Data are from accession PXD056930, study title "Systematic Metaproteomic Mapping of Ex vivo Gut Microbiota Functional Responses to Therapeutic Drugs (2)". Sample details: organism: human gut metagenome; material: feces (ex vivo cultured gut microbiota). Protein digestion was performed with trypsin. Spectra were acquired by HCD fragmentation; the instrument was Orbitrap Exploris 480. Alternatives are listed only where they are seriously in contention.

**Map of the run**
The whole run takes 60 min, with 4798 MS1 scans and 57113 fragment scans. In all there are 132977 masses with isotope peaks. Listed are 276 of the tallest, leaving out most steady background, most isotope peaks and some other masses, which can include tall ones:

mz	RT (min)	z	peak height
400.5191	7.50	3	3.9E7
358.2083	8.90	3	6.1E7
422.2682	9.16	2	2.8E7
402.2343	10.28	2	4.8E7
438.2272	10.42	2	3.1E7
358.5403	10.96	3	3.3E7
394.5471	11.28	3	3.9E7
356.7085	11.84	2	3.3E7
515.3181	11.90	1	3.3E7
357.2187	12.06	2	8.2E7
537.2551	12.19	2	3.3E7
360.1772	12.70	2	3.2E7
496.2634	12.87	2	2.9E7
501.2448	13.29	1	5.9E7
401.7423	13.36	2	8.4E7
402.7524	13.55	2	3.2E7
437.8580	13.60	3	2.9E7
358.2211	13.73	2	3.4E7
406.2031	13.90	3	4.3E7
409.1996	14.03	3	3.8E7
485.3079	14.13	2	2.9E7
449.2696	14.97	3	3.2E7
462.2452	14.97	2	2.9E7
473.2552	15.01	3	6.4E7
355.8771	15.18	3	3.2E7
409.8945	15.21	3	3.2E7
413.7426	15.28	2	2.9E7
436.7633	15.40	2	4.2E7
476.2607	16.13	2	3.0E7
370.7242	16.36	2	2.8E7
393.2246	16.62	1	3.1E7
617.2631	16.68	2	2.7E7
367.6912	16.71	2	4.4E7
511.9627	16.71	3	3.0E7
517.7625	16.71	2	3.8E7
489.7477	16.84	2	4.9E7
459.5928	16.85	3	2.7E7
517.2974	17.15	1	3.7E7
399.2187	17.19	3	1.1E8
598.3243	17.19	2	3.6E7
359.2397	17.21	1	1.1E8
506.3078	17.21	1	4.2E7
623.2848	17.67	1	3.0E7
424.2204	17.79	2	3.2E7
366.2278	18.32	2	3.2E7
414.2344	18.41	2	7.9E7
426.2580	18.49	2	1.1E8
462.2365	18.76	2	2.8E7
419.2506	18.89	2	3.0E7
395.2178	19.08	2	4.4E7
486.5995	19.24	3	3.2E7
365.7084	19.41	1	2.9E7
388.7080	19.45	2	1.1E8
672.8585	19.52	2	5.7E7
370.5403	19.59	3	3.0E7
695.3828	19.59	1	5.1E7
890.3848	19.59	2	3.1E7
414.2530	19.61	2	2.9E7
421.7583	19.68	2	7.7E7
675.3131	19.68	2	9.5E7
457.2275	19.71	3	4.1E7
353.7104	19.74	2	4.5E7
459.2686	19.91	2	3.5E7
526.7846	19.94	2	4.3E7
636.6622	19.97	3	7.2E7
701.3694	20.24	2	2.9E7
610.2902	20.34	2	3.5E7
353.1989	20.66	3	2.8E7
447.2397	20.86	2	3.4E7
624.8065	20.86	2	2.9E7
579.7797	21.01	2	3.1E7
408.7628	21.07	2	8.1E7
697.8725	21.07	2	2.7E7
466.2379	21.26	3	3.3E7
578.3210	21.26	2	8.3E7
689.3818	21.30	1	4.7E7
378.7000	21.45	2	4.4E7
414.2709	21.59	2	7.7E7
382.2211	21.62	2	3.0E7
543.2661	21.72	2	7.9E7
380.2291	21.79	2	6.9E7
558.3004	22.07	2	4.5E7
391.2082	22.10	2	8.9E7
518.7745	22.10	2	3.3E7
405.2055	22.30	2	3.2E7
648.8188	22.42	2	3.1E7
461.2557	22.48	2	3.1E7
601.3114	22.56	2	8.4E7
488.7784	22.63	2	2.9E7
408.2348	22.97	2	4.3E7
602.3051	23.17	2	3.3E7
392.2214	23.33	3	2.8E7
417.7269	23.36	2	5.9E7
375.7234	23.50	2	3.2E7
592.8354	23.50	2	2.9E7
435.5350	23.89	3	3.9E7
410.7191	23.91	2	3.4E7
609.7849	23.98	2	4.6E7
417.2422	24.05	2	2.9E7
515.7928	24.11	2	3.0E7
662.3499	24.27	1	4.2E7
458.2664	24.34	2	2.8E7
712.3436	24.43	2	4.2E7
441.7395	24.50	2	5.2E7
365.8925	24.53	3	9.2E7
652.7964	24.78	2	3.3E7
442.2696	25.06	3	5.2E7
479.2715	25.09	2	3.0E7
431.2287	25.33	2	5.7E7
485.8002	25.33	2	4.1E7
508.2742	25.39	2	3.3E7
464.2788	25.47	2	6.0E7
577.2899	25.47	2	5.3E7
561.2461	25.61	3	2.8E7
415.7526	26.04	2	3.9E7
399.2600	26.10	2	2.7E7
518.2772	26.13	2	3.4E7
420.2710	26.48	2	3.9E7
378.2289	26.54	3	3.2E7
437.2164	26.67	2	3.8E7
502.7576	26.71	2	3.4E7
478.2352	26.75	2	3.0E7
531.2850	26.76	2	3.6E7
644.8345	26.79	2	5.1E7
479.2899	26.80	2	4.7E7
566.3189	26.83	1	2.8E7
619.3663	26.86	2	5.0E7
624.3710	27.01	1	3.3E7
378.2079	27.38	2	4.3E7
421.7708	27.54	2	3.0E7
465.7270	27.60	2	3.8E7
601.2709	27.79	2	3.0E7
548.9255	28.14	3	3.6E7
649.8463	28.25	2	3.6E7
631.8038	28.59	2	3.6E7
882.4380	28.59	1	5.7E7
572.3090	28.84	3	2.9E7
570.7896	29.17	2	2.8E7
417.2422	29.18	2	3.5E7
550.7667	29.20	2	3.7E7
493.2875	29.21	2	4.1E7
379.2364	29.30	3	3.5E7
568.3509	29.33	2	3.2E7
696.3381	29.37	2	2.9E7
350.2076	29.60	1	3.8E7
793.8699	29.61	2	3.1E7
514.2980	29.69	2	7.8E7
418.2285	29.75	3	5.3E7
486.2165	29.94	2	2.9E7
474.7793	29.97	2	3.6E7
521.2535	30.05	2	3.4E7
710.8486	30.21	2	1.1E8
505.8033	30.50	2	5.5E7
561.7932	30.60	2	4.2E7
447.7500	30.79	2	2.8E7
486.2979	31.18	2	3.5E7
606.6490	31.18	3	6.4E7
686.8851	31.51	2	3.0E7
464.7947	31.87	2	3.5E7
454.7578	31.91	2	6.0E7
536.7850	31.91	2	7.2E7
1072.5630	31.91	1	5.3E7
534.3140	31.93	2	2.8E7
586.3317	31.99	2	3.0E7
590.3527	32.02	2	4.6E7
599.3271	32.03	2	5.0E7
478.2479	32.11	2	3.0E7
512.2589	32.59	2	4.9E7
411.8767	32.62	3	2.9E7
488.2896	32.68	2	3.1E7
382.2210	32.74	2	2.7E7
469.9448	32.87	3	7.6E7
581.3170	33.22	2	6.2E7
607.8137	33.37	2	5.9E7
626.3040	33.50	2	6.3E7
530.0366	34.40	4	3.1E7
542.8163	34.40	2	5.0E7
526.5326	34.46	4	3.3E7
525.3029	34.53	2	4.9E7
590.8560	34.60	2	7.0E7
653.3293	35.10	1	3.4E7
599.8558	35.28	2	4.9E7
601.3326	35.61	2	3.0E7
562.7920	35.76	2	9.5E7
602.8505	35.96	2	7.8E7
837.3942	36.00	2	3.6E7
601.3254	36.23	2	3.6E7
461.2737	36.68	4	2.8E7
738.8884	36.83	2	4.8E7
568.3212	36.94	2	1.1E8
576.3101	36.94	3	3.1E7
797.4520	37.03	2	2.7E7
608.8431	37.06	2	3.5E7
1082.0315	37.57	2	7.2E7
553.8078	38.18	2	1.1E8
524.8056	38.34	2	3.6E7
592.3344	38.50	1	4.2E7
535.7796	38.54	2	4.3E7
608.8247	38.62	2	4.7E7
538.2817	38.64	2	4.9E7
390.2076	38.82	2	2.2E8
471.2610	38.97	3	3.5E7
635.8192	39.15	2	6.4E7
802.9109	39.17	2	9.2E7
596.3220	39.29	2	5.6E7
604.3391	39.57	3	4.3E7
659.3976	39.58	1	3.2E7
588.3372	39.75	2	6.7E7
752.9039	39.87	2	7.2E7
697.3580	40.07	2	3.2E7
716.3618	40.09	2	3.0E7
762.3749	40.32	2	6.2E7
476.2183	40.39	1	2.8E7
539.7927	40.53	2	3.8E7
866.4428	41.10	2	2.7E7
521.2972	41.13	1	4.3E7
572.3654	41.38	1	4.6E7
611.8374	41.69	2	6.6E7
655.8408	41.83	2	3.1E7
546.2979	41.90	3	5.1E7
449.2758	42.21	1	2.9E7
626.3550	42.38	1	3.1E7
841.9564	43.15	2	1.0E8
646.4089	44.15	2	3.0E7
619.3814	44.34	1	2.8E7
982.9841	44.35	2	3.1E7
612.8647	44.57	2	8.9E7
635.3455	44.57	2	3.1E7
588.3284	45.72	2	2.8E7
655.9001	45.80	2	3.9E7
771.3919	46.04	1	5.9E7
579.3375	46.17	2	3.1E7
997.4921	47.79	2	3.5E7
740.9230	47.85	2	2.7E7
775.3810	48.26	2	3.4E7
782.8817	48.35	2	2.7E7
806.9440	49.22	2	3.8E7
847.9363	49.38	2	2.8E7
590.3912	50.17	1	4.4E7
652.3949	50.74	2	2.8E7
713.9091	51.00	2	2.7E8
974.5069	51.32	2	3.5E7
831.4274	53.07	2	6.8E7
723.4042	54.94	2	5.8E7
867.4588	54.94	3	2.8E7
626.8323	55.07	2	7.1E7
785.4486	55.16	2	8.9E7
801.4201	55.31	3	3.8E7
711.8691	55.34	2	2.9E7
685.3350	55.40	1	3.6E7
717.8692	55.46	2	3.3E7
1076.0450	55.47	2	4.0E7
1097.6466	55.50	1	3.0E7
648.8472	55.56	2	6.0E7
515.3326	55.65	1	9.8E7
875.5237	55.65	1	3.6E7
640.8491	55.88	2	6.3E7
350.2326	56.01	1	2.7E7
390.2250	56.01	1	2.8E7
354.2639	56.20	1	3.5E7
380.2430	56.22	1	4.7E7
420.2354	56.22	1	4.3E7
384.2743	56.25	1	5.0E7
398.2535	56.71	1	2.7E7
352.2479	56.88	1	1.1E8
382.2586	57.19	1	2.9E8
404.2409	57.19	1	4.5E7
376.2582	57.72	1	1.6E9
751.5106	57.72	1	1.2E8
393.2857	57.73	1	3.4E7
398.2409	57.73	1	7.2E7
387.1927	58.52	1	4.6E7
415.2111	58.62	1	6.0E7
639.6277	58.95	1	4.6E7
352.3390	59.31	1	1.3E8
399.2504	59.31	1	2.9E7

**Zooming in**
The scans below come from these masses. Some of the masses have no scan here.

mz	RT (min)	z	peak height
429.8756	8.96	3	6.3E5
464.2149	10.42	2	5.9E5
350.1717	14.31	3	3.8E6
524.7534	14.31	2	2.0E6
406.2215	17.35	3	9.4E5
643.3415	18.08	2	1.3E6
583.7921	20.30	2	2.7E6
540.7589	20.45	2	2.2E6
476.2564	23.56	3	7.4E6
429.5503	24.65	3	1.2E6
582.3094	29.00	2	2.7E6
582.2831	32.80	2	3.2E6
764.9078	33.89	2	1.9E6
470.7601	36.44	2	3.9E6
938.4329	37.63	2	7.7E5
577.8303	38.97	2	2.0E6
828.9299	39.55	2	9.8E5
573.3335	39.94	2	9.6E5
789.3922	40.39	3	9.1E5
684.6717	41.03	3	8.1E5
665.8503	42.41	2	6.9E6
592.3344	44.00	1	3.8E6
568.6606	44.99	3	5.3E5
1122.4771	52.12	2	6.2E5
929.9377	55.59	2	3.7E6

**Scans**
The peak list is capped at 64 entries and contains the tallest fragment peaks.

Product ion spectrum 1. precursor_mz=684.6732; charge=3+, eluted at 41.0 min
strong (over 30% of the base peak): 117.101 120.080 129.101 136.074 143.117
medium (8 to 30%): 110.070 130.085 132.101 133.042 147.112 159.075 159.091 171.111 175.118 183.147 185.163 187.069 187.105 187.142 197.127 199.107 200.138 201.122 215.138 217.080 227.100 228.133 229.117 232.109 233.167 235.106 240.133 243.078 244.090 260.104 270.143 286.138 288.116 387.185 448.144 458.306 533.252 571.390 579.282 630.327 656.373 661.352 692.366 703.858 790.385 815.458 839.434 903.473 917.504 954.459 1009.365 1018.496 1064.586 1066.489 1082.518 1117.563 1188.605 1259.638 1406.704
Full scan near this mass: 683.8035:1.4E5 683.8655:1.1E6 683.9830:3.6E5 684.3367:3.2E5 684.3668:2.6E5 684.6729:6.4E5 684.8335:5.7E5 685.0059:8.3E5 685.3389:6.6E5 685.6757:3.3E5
Proposed sequence: VC[Carbamidomethyl]TDAVFAAVDLEKEEGAK
Reliability: secure, 99%
Matched peaks: Imm-F at 120.080; y1-H2O at 129.101; y9 at 1018.496; y12 at 1259.638; y11 at 1188.605; internal TDA at 288.116; y13 at 1406.704; y1 at 147.112; y10 at 1117.563; b2 at 260.104; y13(2+) at 703.858; Imm-C(cam) at 133.042; internal DAV at 286.138; y2-NH3 at 201.122; a2 at 232.109; y4-NH3 at 387.185; y1-NH3 at 130.085; y8 at 903.473; y2-H2O at 200.138; y7 at 790.385; y5 at 533.252; y6 at 661.352; internal C[Carbamidomethyl]TDA at 448.144; y12(2+) at 630.327

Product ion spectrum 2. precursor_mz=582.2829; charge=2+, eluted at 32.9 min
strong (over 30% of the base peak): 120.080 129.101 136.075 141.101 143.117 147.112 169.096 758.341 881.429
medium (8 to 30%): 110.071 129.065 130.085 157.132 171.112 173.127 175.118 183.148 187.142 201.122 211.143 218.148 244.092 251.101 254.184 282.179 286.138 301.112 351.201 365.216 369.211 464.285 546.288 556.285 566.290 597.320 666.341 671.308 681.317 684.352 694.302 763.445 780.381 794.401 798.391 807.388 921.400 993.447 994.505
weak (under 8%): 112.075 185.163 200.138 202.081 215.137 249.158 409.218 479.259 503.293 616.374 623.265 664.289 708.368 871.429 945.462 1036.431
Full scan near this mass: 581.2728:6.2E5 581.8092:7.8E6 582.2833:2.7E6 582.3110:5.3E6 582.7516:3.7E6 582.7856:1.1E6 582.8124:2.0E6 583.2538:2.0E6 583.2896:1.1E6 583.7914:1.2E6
Proposed sequence: GLDALATDMEK
Reliability: probable, 90%
Matched peaks: y1-H2O at 129.101; a2 at 143.117; y1 at 147.112; y1-NH3 at 130.085; b2 at 171.112; y6 at 694.302; b3 at 286.138; y9 at 993.447; y7 at 807.388; y5 at 623.265

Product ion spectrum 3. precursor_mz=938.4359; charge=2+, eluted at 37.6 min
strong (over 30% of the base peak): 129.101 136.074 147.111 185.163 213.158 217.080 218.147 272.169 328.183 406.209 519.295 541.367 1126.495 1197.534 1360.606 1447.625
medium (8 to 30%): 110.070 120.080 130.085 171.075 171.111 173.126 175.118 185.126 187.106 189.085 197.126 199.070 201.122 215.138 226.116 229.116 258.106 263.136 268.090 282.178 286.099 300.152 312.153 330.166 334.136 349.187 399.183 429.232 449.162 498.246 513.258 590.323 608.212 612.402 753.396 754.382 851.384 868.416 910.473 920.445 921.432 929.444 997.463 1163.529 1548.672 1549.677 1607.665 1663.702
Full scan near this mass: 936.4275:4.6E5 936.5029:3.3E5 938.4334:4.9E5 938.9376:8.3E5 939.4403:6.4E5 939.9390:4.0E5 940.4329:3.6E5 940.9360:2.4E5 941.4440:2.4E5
Proposed sequence: VLDTSYAEEDYAIGMAK
Reliability: secure, 99%
Matched peaks: a2 at 185.163; y4 at 406.209; y11 at 1197.534; Imm-Y at 136.074; y1-H2O at 129.101; y10 at 1126.495; b2 at 213.158; y12 at 1360.606; y5 at 519.295; b3 at 328.183; y13 at 1447.625; y2 at 218.147; internal DT at 217.080; y1 at 147.111; y9 at 997.463; y6 at 590.323; y15 at 1663.702; y7 at 753.396; y8 at 868.416; y2-NH3 at 201.122; internal LDT-H2O at 312.153; internal LDT at 330.166; internal LD at 229.116; b4 at 429.232; b5-H2O at 498.246; y14 M+1 at 1549.677; y14 at 1548.672; y1-NH3 at 130.085; internal IG at 171.111; internal DT-H2O at 199.070; y3 at 349.187; internal TS-H2O at 171.075; internal TS at 189.085; internal AI at 185.126; y8-NH3 at 851.384

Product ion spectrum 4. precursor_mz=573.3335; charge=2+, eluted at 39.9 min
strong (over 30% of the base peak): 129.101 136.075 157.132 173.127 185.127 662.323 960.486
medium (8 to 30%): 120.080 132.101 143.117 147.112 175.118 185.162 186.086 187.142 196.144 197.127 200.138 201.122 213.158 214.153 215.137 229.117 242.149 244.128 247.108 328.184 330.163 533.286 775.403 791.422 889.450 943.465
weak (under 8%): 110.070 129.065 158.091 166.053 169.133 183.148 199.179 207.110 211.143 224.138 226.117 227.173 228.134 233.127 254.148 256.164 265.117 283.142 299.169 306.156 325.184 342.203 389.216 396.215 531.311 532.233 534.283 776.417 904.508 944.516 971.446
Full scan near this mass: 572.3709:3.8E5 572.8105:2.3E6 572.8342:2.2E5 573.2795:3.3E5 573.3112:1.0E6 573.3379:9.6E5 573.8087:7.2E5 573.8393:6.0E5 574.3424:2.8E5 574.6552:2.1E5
Proposed sequence: QILPYGVDKL
Reliability: uncertain, 55%
Matched peaks: Imm-Y at 136.075; a2 at 214.153; y7 at 791.422; b2 at 242.149; y1 at 132.101; b2-H2O at 224.138; y5 at 531.311; y8 at 904.508; y7(2+) at 396.215

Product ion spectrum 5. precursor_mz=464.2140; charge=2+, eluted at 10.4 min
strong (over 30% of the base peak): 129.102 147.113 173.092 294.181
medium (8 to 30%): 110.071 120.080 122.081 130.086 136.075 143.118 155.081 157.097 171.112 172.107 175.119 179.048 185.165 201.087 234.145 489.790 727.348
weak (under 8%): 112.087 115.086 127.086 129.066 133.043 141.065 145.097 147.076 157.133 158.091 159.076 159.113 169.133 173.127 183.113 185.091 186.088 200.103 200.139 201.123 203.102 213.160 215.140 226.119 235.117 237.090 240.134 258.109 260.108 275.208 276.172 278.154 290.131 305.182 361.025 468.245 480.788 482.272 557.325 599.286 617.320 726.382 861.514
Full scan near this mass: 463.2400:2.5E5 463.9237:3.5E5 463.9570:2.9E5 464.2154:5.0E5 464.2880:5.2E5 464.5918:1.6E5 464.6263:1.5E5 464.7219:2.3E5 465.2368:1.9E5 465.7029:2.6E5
Proposed sequence: AEGAMYASK
Reliability: probable, 95%
Matched peaks: y1-H2O at 129.102; y1 at 147.113; a2 at 173.092; Imm-Y at 136.075; y1-NH3 at 130.086; y7 at 727.348; b2 at 201.087; y2 at 234.145; y3 at 305.182; y4 at 468.245; y5 at 599.286; internal GAM at 260.108; b3 at 258.109

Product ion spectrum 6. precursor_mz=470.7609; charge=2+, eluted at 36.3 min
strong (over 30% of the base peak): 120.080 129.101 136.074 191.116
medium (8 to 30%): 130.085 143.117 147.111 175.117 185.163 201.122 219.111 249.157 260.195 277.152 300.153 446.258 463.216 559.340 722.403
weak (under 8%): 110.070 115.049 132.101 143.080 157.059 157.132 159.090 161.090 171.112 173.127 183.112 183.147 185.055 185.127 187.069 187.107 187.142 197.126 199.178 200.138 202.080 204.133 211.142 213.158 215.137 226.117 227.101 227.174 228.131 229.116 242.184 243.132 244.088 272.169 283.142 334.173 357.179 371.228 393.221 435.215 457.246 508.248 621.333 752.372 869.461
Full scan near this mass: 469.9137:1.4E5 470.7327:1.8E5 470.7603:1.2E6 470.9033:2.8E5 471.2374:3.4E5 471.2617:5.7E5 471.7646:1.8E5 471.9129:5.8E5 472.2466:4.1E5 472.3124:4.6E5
Proposed sequence: AFYLGEIK
Reliability: probable, 95%
Matched peaks: Imm-F at 120.080; a2 at 191.116; Imm-Y at 136.074; y1-H2O at 129.101; y6 at 722.403; y4 at 446.258; y1 at 147.111; y2 at 260.195; y5 at 559.340; b2 at 219.111; internal LGE at 300.153; internal YL-CO at 249.157; internal LG-CO at 143.117; internal YLGE at 463.216; y1-NH3 at 130.085; internal YL at 277.152; internal LG at 171.112; internal EI-CO at 215.137; internal GE at 187.069; internal YLG at 334.173; y7 at 869.461; y3-H2O at 371.228; internal EI at 243.132; y2-H2O at 242.184

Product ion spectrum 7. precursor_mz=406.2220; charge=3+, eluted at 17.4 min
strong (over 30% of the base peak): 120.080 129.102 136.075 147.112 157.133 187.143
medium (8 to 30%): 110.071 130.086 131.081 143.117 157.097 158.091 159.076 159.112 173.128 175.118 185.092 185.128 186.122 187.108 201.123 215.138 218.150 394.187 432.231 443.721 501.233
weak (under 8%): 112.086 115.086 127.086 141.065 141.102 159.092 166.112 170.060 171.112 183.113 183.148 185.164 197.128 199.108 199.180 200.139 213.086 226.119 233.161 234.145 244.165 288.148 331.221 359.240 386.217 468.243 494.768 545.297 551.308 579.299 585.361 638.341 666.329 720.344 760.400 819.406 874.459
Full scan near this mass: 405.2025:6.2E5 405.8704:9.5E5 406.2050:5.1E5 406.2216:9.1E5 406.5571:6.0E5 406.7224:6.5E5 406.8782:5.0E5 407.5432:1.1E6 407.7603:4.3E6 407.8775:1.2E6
Proposed sequence: AISAANLDKDAK
Reliability: probable, 90%
Matched peaks: y1-H2O at 129.102; a2 at 157.133; y1 at 147.112; y1-NH3 at 130.086; b2 at 185.128; y2 at 218.150; y2-NH3 at 201.123; y2-H2O at 200.139; a3 at 244.165; y8 at 874.459

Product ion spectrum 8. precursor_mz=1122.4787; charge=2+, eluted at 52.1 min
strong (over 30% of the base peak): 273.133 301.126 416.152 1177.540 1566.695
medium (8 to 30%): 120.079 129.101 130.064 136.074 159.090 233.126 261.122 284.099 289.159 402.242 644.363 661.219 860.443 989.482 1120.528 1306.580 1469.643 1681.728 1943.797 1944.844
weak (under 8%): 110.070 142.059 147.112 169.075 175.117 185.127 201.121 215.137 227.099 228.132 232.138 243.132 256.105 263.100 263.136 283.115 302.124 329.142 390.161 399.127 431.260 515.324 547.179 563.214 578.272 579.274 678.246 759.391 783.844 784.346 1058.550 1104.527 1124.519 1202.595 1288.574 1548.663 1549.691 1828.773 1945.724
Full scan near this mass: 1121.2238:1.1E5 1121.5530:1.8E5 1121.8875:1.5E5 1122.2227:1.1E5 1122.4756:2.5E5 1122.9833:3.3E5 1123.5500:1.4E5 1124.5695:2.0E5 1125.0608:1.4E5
Proposed sequence: NWDFDPYEGMETDELIGGR
Reliability: secure, 99%
Matched peaks: y14 at 1566.695; b2 at 301.126; a2 at 273.133; y11 at 1177.540; b3 at 416.152; y3 at 289.159; y12 at 1306.580; y15 at 1681.728; y6 at 644.363; y9 at 989.482; b2-NH3 at 284.099; Imm-Y at 136.074; Imm-F at 120.079; Imm-W at 159.090; internal PY-CO at 233.126; y13 at 1469.643; y8 at 860.443; y4 at 402.242; y10 at 1120.528; internal PY at 261.122; b5-NH3 at 661.219; y17 at 1943.797; internal PYE at 390.161; b3-NH3 at 399.127; y5 at 515.324; y16 at 1828.773; y14(2+) M+1 at 784.346; b2-H2O at 283.115; y1 at 175.117; b5 at 678.246; y14(2+) at 783.844; internal DF at 263.100; y2 at 232.138; y12-H2O at 1288.574; b4 at 563.214; y7 at 759.391; internal IGG at 228.132; y14-H2O at 1548.663; internal EL-CO at 215.137; internal EL at 243.132

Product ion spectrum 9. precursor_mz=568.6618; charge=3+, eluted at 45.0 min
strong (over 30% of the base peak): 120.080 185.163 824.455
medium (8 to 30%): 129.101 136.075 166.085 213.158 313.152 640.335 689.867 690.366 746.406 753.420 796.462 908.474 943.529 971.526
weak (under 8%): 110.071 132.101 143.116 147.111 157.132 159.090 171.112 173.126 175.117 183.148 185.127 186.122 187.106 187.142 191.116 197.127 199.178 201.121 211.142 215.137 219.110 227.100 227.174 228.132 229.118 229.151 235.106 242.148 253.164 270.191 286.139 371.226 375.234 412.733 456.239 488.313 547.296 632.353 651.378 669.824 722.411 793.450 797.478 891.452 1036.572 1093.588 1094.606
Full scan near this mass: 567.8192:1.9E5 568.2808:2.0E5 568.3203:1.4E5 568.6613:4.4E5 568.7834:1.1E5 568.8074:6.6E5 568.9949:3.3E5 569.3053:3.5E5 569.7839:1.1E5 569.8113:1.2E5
Proposed sequence: VILN[Deamidated]GLGKDAAYIISR
Reliability: probable, 90%
Matched peaks: a2 at 185.163; Imm-Y at 136.075; y8 at 908.474; b2 at 213.158; y13(2+) M+1 at 690.366; y13(2+) at 689.867; y14(2+) at 746.406; y10 at 1093.588; y7 at 793.450; y12(2+) at 632.353; y1 at 175.117; y3 at 375.234; y5 at 651.378; y6 at 722.411; y9 at 1036.572; y4 at 488.313; y10(2+) at 547.296; internal LN[Deamidated]G at 286.139; internal GLG at 228.132; y8-NH3 at 891.452

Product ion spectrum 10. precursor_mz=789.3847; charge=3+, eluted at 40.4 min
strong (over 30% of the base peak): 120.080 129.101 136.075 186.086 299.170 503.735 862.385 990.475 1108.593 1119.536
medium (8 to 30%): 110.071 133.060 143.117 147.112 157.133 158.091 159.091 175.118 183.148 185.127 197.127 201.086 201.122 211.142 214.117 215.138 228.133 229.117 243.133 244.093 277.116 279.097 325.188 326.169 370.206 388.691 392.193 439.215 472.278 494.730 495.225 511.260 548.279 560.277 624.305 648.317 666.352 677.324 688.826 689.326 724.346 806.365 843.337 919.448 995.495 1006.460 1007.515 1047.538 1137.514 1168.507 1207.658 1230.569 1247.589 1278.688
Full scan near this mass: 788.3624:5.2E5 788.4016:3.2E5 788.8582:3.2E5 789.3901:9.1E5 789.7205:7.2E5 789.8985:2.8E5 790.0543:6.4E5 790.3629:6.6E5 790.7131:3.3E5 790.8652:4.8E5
Proposed sequence: unidentified

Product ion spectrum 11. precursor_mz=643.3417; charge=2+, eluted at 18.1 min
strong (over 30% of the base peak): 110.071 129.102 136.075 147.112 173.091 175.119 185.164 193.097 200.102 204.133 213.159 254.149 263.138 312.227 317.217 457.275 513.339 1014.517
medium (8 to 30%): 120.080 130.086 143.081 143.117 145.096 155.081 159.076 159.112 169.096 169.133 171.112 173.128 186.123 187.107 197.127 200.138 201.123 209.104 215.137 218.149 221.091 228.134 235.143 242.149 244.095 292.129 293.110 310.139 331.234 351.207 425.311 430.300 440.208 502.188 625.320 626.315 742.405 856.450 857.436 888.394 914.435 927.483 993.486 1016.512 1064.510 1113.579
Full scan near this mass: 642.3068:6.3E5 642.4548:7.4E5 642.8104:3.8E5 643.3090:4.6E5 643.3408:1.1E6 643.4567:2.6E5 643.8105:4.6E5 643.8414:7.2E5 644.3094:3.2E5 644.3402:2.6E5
Proposed sequence: ATVSANNDPVIGK
Reliability: secure, 99%
Matched peaks: y1-H2O at 129.102; y2 at 204.133; y5 at 513.339; y10 at 1014.517; b3-H2O at 254.149; y1 at 147.112; b2 at 173.091; y3 at 317.217; y8 at 856.450; b2-H2O at 155.081; y9 at 927.483; y2-NH3 at 187.107; a2 at 145.096; y1-NH3 at 130.086; y2-H2O at 186.123; y7 at 742.405; y11 at 1113.579

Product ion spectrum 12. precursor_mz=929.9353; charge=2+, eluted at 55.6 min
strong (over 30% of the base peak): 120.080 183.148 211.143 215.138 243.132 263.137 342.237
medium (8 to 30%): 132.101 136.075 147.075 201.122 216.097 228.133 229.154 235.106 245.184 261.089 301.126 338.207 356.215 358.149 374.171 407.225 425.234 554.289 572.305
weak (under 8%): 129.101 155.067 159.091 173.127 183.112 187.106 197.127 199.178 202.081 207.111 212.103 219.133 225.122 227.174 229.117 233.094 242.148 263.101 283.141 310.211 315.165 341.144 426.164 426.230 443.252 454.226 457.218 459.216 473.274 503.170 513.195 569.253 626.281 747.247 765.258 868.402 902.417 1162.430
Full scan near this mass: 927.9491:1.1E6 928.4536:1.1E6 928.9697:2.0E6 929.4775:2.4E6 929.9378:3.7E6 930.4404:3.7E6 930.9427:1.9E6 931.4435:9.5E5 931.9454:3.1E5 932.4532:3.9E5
Proposed sequence: ELLSFYDFDGDNTPII
Reliability: probable, 90%
Matched peaks: y3 at 342.237; b2 at 243.132; Imm-F at 120.080; a2 at 215.138; Imm-Y at 136.075; y2 at 245.184; b4-H2O at 425.234; b5-H2O at 572.305; b3 at 356.215; y1 at 132.101; b3-H2O at 338.207; y2-H2O at 227.174; b2-H2O at 225.122; internal FYD at 426.164; internal SFYD at 513.195; internal NTPI at 426.230; b7 at 868.402

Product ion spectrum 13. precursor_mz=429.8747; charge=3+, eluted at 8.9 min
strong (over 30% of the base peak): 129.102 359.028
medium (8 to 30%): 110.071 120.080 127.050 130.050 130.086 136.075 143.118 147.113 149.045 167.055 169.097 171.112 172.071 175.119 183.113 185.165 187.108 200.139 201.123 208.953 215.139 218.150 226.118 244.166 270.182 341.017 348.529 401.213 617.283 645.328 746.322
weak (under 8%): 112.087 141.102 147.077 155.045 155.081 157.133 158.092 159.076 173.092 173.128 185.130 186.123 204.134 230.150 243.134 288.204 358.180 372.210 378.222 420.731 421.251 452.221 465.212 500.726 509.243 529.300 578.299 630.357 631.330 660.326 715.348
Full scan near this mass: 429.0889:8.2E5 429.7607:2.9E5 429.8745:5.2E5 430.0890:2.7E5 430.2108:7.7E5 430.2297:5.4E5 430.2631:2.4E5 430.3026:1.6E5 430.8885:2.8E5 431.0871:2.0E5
Proposed sequence: GNVNSTHIC[Carbamidomethyl]GTK
Reliability: secure, 99%
Matched peaks: y1-H2O at 129.102; y1 at 147.113; Imm-H at 110.071; y1-NH3 at 130.086; b2 at 172.071; y5 at 578.299; y4 at 465.212; y6(2+) at 358.180; b2-NH3 at 155.045; y2-H2O at 230.150; y9-NH3(2+) at 500.726; y8(2+) at 452.221; y6 at 715.348; y9(2+) at 509.243

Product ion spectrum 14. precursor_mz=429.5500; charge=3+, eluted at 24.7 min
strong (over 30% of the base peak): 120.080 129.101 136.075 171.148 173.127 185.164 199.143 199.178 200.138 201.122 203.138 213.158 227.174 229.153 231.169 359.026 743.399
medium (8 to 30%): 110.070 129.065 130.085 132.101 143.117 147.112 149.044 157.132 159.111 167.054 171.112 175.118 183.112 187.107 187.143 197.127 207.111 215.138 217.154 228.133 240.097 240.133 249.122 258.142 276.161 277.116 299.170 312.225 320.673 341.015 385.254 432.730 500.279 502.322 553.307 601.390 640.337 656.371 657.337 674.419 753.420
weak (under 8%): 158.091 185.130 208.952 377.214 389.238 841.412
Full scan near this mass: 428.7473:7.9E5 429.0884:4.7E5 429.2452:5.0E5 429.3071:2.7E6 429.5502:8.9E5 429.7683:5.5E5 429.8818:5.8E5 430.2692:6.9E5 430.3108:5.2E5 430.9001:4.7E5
Proposed sequence: EQFELSSYKR
Reliability: probable, 90%
Matched peaks: Imm-F at 120.080; Imm-Y at 136.075; y5 at 640.337; y1 at 175.118; y6 at 753.420; y7-H2O(2+) at 432.730; y5(2+) at 320.673; y4 at 553.307; b2-H2O at 240.097; y6(2+) at 377.214; y1-NH3 at 158.091

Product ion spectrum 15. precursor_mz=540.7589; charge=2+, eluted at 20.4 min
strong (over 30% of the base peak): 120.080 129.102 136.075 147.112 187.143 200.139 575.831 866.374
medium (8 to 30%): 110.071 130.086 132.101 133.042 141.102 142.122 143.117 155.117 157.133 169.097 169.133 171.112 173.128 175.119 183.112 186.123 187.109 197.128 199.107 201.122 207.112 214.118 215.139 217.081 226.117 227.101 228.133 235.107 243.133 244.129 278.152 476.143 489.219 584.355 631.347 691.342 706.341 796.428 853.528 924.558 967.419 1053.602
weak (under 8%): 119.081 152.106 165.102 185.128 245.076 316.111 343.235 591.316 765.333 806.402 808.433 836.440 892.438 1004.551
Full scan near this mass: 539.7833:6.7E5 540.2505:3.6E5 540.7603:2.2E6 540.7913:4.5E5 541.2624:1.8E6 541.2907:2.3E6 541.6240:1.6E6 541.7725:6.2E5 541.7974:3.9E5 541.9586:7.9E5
Proposed sequence: LTC[Carbamidomethyl]DEAIMK
Reliability: secure, 99%
Matched peaks: y1-H2O at 129.102; y1 at 147.112; y7 at 866.374; a2 at 187.143; y1-NH3 at 130.086; b2-H2O at 197.128; b2 at 215.139; y8 at 967.419; internal C[Carbamidomethyl]DEA at 476.143; y2 at 278.152; y6 at 706.341; Imm-C(cam) at 133.042; y5 at 591.316; internal DEA at 316.111

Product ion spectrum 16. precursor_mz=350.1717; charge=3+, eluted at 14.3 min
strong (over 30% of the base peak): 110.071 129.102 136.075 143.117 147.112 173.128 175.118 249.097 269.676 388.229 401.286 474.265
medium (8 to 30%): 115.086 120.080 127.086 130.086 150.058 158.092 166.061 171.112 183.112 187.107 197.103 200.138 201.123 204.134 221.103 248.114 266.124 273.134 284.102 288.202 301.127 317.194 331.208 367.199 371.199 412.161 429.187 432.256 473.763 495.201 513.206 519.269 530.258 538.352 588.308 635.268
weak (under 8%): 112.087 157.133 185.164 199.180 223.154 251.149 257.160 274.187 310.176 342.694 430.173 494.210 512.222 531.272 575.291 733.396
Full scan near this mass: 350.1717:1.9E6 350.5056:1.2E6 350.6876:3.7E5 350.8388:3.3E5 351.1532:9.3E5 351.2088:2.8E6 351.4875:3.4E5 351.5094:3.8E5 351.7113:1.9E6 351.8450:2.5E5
Proposed sequence: QHYTMGGVR
Reliability: secure, 99%
Matched peaks: Imm-Y at 136.075; y4 at 388.229; y1 at 175.118; Imm-H at 110.071; b2-NH3 at 249.097; y1-NH3 at 158.092; y3 at 331.208; b2 at 266.124; b3-NH3 at 412.161; b2-H2O at 248.114; b3 at 429.187; y5 at 519.269; y4-NH3 at 371.199; b4-NH3 at 513.206; b4-H2O at 512.222; Imm-R-NH3 at 112.087; y2 at 274.187; y2-NH3 at 257.160

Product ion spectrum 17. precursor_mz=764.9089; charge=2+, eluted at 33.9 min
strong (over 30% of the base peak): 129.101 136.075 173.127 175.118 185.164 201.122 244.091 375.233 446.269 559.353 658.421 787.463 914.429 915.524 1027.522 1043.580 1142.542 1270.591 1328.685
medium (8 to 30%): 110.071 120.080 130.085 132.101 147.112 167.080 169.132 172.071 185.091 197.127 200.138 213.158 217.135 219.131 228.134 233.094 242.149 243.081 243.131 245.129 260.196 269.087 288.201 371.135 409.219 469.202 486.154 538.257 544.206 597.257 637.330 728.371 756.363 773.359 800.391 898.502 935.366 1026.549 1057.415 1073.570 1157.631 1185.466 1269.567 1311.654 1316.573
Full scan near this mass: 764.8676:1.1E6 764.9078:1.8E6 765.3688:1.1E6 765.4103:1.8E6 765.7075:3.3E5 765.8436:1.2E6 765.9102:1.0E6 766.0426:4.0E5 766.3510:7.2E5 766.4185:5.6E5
Proposed sequence: SIGNNQQEVLASLR
Reliability: secure, 99%
Matched peaks: a2 at 173.127; internal VL-CO at 185.164; y8 at 915.524; y7 at 787.463; y5 at 559.353; y4 at 446.269; y6 at 658.421; y1 at 175.118; y12 at 1328.685; b2 at 201.122; y3 at 375.233; y9 at 1043.580; internal VL at 213.158; y9-NH3 at 1026.549; y12-NH3 at 1311.654; y8-NH3 at 898.502; y2 at 288.201; internal GN at 172.071; b5-NH3 at 469.202; b6-NH3 at 597.257

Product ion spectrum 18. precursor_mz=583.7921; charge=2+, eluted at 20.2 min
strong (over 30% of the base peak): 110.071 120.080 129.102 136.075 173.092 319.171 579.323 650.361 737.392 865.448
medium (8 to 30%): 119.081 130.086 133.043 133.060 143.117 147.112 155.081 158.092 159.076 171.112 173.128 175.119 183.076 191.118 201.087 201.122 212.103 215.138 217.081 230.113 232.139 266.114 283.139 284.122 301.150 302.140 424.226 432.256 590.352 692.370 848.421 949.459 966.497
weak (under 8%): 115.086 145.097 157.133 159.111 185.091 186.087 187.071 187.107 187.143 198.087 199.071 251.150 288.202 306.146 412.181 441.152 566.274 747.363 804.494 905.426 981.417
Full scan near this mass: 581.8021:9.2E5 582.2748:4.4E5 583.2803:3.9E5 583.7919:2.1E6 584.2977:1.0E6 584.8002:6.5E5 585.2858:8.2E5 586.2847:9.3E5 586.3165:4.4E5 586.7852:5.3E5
Proposed sequence: EATQSAFLSGR
Reliability: secure, 99%
Matched peaks: y7 at 737.392; y5 at 579.323; y6 at 650.361; Imm-F at 120.080; y3 at 319.171; a2 at 173.092; y8 at 865.448; y1 at 175.119; y4 at 432.256; b2 at 201.087; internal TQ at 230.113; y9 at 966.497; b2-H2O at 183.076; internal ATQ-H2O at 283.139; b3-H2O at 284.122; internal TQ-H2O at 212.103; internal LS at 201.122; internal LS-CO at 173.128; y2 at 232.139; y8-H2O(2+) at 424.226; internal SA at 159.076; y1-NH3 at 158.092; internal ATQ at 301.150; b4-H2O at 412.181; internal SAF at 306.146

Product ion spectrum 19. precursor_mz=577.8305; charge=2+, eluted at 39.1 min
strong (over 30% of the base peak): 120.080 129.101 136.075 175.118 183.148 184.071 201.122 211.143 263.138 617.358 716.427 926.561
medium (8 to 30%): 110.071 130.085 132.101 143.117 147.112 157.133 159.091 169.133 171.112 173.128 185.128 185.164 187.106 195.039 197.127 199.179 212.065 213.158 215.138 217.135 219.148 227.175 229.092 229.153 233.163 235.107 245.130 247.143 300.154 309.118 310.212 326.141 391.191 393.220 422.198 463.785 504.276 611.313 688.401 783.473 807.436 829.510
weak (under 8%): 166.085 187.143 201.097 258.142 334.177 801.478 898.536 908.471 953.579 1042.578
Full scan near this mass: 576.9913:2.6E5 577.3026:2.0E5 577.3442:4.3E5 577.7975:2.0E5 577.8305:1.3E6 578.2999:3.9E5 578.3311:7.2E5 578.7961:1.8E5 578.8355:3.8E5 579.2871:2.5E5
Proposed sequence: NNPLVLITDR
Reliability: secure, 99%
Matched peaks: y8 at 926.561; y6 at 716.427; y5 at 617.358; y1 at 175.118; b2 at 229.092; y4 at 504.276; b2-NH3 at 212.065; y7 at 829.510; y3 at 391.191; internal PLV at 310.212; b3-NH3 at 309.118; y8(2+) at 463.785; b4-NH3 at 422.198; b3 at 326.141; a2 at 201.097

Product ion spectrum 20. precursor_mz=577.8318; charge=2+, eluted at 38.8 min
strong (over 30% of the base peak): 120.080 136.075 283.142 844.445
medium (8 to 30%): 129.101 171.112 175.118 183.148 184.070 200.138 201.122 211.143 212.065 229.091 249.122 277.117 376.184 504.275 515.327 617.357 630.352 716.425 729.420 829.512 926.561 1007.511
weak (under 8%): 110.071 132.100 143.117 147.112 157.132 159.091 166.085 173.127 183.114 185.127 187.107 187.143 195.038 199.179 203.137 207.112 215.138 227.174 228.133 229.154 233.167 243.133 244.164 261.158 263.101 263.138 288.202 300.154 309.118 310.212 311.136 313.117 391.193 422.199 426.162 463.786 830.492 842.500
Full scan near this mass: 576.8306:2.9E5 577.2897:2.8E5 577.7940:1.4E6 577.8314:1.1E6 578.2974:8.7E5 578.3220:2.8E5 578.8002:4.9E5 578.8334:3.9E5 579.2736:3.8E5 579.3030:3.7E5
The same precursor as scan 19 and at about the same time. Shared peaks include that scan's y1, y3, y4, y5, y6, y7, y8 and y8(2+).
Proposed sequence: NNPLVLITDR
Reliability: secure, 99%
Matched peaks: y8 at 926.561; y1 at 175.118; y6 at 716.425; y5 at 617.357; y4 at 504.275; y7 at 829.512; b2-NH3 at 212.065; b2 at 229.091; y3 at 391.193; b3-NH3 at 309.118; b4-NH3 at 422.199; y8(2+) at 463.786

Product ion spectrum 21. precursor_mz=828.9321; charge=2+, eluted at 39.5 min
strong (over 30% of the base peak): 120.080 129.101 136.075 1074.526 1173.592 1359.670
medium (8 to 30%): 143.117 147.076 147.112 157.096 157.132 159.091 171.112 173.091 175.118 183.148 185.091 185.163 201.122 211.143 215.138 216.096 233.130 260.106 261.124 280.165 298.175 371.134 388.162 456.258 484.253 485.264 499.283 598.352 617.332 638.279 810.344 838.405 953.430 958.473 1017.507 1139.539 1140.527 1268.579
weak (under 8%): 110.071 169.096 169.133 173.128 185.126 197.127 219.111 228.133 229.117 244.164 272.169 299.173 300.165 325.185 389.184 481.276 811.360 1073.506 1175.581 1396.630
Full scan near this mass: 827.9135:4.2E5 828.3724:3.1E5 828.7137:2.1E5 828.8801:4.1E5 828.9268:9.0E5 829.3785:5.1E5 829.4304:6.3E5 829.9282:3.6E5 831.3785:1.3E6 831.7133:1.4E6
Proposed sequence: SPIWVGGGTTFGPQPR
Reliability: probable, 90%
Matched peaks: y11 at 1074.526; y12 at 1173.592; Imm-F at 120.080; y13 at 1359.670; b3 at 298.175; Imm-W at 159.091; b2 at 185.091; b4 at 484.253; a2 at 157.096; y1 at 175.118; y10 at 1017.507; internal PI at 211.143; a4 at 456.258; internal PI-CO at 183.148; b3-H2O at 280.165; internal GGT at 216.096; y2 at 272.169

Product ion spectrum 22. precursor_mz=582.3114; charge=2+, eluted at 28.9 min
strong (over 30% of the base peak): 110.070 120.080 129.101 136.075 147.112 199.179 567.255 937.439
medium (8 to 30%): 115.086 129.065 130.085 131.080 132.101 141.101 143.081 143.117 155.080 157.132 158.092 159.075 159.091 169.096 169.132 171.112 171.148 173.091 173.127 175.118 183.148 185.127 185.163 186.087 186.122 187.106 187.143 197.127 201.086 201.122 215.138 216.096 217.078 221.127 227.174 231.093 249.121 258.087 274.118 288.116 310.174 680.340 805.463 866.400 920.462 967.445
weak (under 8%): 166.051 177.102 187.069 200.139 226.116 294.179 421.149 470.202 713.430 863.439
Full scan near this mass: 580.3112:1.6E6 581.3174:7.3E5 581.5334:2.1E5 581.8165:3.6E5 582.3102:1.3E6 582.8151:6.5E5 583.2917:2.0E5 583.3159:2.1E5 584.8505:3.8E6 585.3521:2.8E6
Proposed sequence: IIAGEIPC[Carbamidomethyl]YK
Reliability: secure, 99%
Matched peaks: a2 at 199.179; y1-H2O at 129.101; y4 at 567.255; Imm-Y at 136.075; y8 at 937.439; y1 at 147.112; b2 at 227.174; y1-NH3 at 130.085; y7 at 866.400; y5 at 680.340; y2 at 310.174; internal PC[Carbamidomethyl]Y at 421.149; y3 at 470.202

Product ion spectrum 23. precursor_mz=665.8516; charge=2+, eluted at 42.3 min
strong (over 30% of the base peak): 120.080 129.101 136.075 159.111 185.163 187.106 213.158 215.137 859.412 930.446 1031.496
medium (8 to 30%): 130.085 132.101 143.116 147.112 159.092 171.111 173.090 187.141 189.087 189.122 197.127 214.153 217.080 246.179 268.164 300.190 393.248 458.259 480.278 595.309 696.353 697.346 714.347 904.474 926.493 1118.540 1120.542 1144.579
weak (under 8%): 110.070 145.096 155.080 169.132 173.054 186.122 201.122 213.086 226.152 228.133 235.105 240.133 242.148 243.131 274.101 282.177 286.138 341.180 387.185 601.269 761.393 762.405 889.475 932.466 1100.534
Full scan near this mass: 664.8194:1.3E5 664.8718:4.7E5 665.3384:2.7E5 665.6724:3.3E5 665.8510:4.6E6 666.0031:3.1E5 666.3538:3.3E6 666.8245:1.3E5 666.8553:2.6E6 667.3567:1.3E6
Proposed sequence: SVLTAYTDSFVK
Reliability: secure, 99%
Matched peaks: internal VL-CO at 185.163; a2 at 159.111; b2 at 187.106; y9 at 1031.496; y1-H2O at 129.101; Imm-F at 120.080; y8 at 930.446; y7 at 859.412; internal LT at 215.137; Imm-Y at 136.075; internal VL at 213.158; y10 at 1144.579; y1 at 147.112; internal TD at 217.080; y6 at 696.353; internal LT-H2O at 197.127; internal LT-CO at 187.141; y4 at 480.278; b3 at 300.190; internal TA at 173.090; y2 at 246.179; y1-NH3 at 130.085; internal TD-CO at 189.087; y5 at 595.309; y3 at 393.248; internal TA-H2O at 155.080; internal AY at 235.105; internal TA-CO at 145.096; b3-H2O at 282.177

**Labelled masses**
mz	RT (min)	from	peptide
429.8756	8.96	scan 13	GNVNSTHIC[Carbamidomethyl]GTK
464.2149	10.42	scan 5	AEGAMYASK
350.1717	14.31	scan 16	QHYTMGGVR
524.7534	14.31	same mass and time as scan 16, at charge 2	QHYTMGGVR
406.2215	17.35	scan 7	AISAANLDKDAK
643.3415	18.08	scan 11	ATVSANNDPVIGK
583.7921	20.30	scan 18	EATQSAFLSGR
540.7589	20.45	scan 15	LTC[Carbamidomethyl]DEAIMK
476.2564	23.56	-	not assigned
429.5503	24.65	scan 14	EQFELSSYKR
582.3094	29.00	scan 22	IIAGEIPC[Carbamidomethyl]YK
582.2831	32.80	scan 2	GLDALATDMEK
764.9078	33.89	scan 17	SIGNNQQEVLASLR
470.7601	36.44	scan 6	AFYLGEIK
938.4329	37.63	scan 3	VLDTSYAEEDYAIGMAK
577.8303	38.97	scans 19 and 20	NNPLVLITDR
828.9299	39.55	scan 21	SPIWVGGGTTFGPQPR
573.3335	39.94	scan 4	QILPYGVDKL (uncertain)
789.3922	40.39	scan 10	not assigned
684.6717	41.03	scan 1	VC[Carbamidomethyl]TDAVFAAVDLEKEEGAK
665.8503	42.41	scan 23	SVLTAYTDSFVK
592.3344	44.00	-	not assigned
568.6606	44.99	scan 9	VILN[Deamidated]GLGKDAAYIISR
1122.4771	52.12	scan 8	NWDFDPYEGMETDELIGGR
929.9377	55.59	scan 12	ELLSFYDFDGDNTPII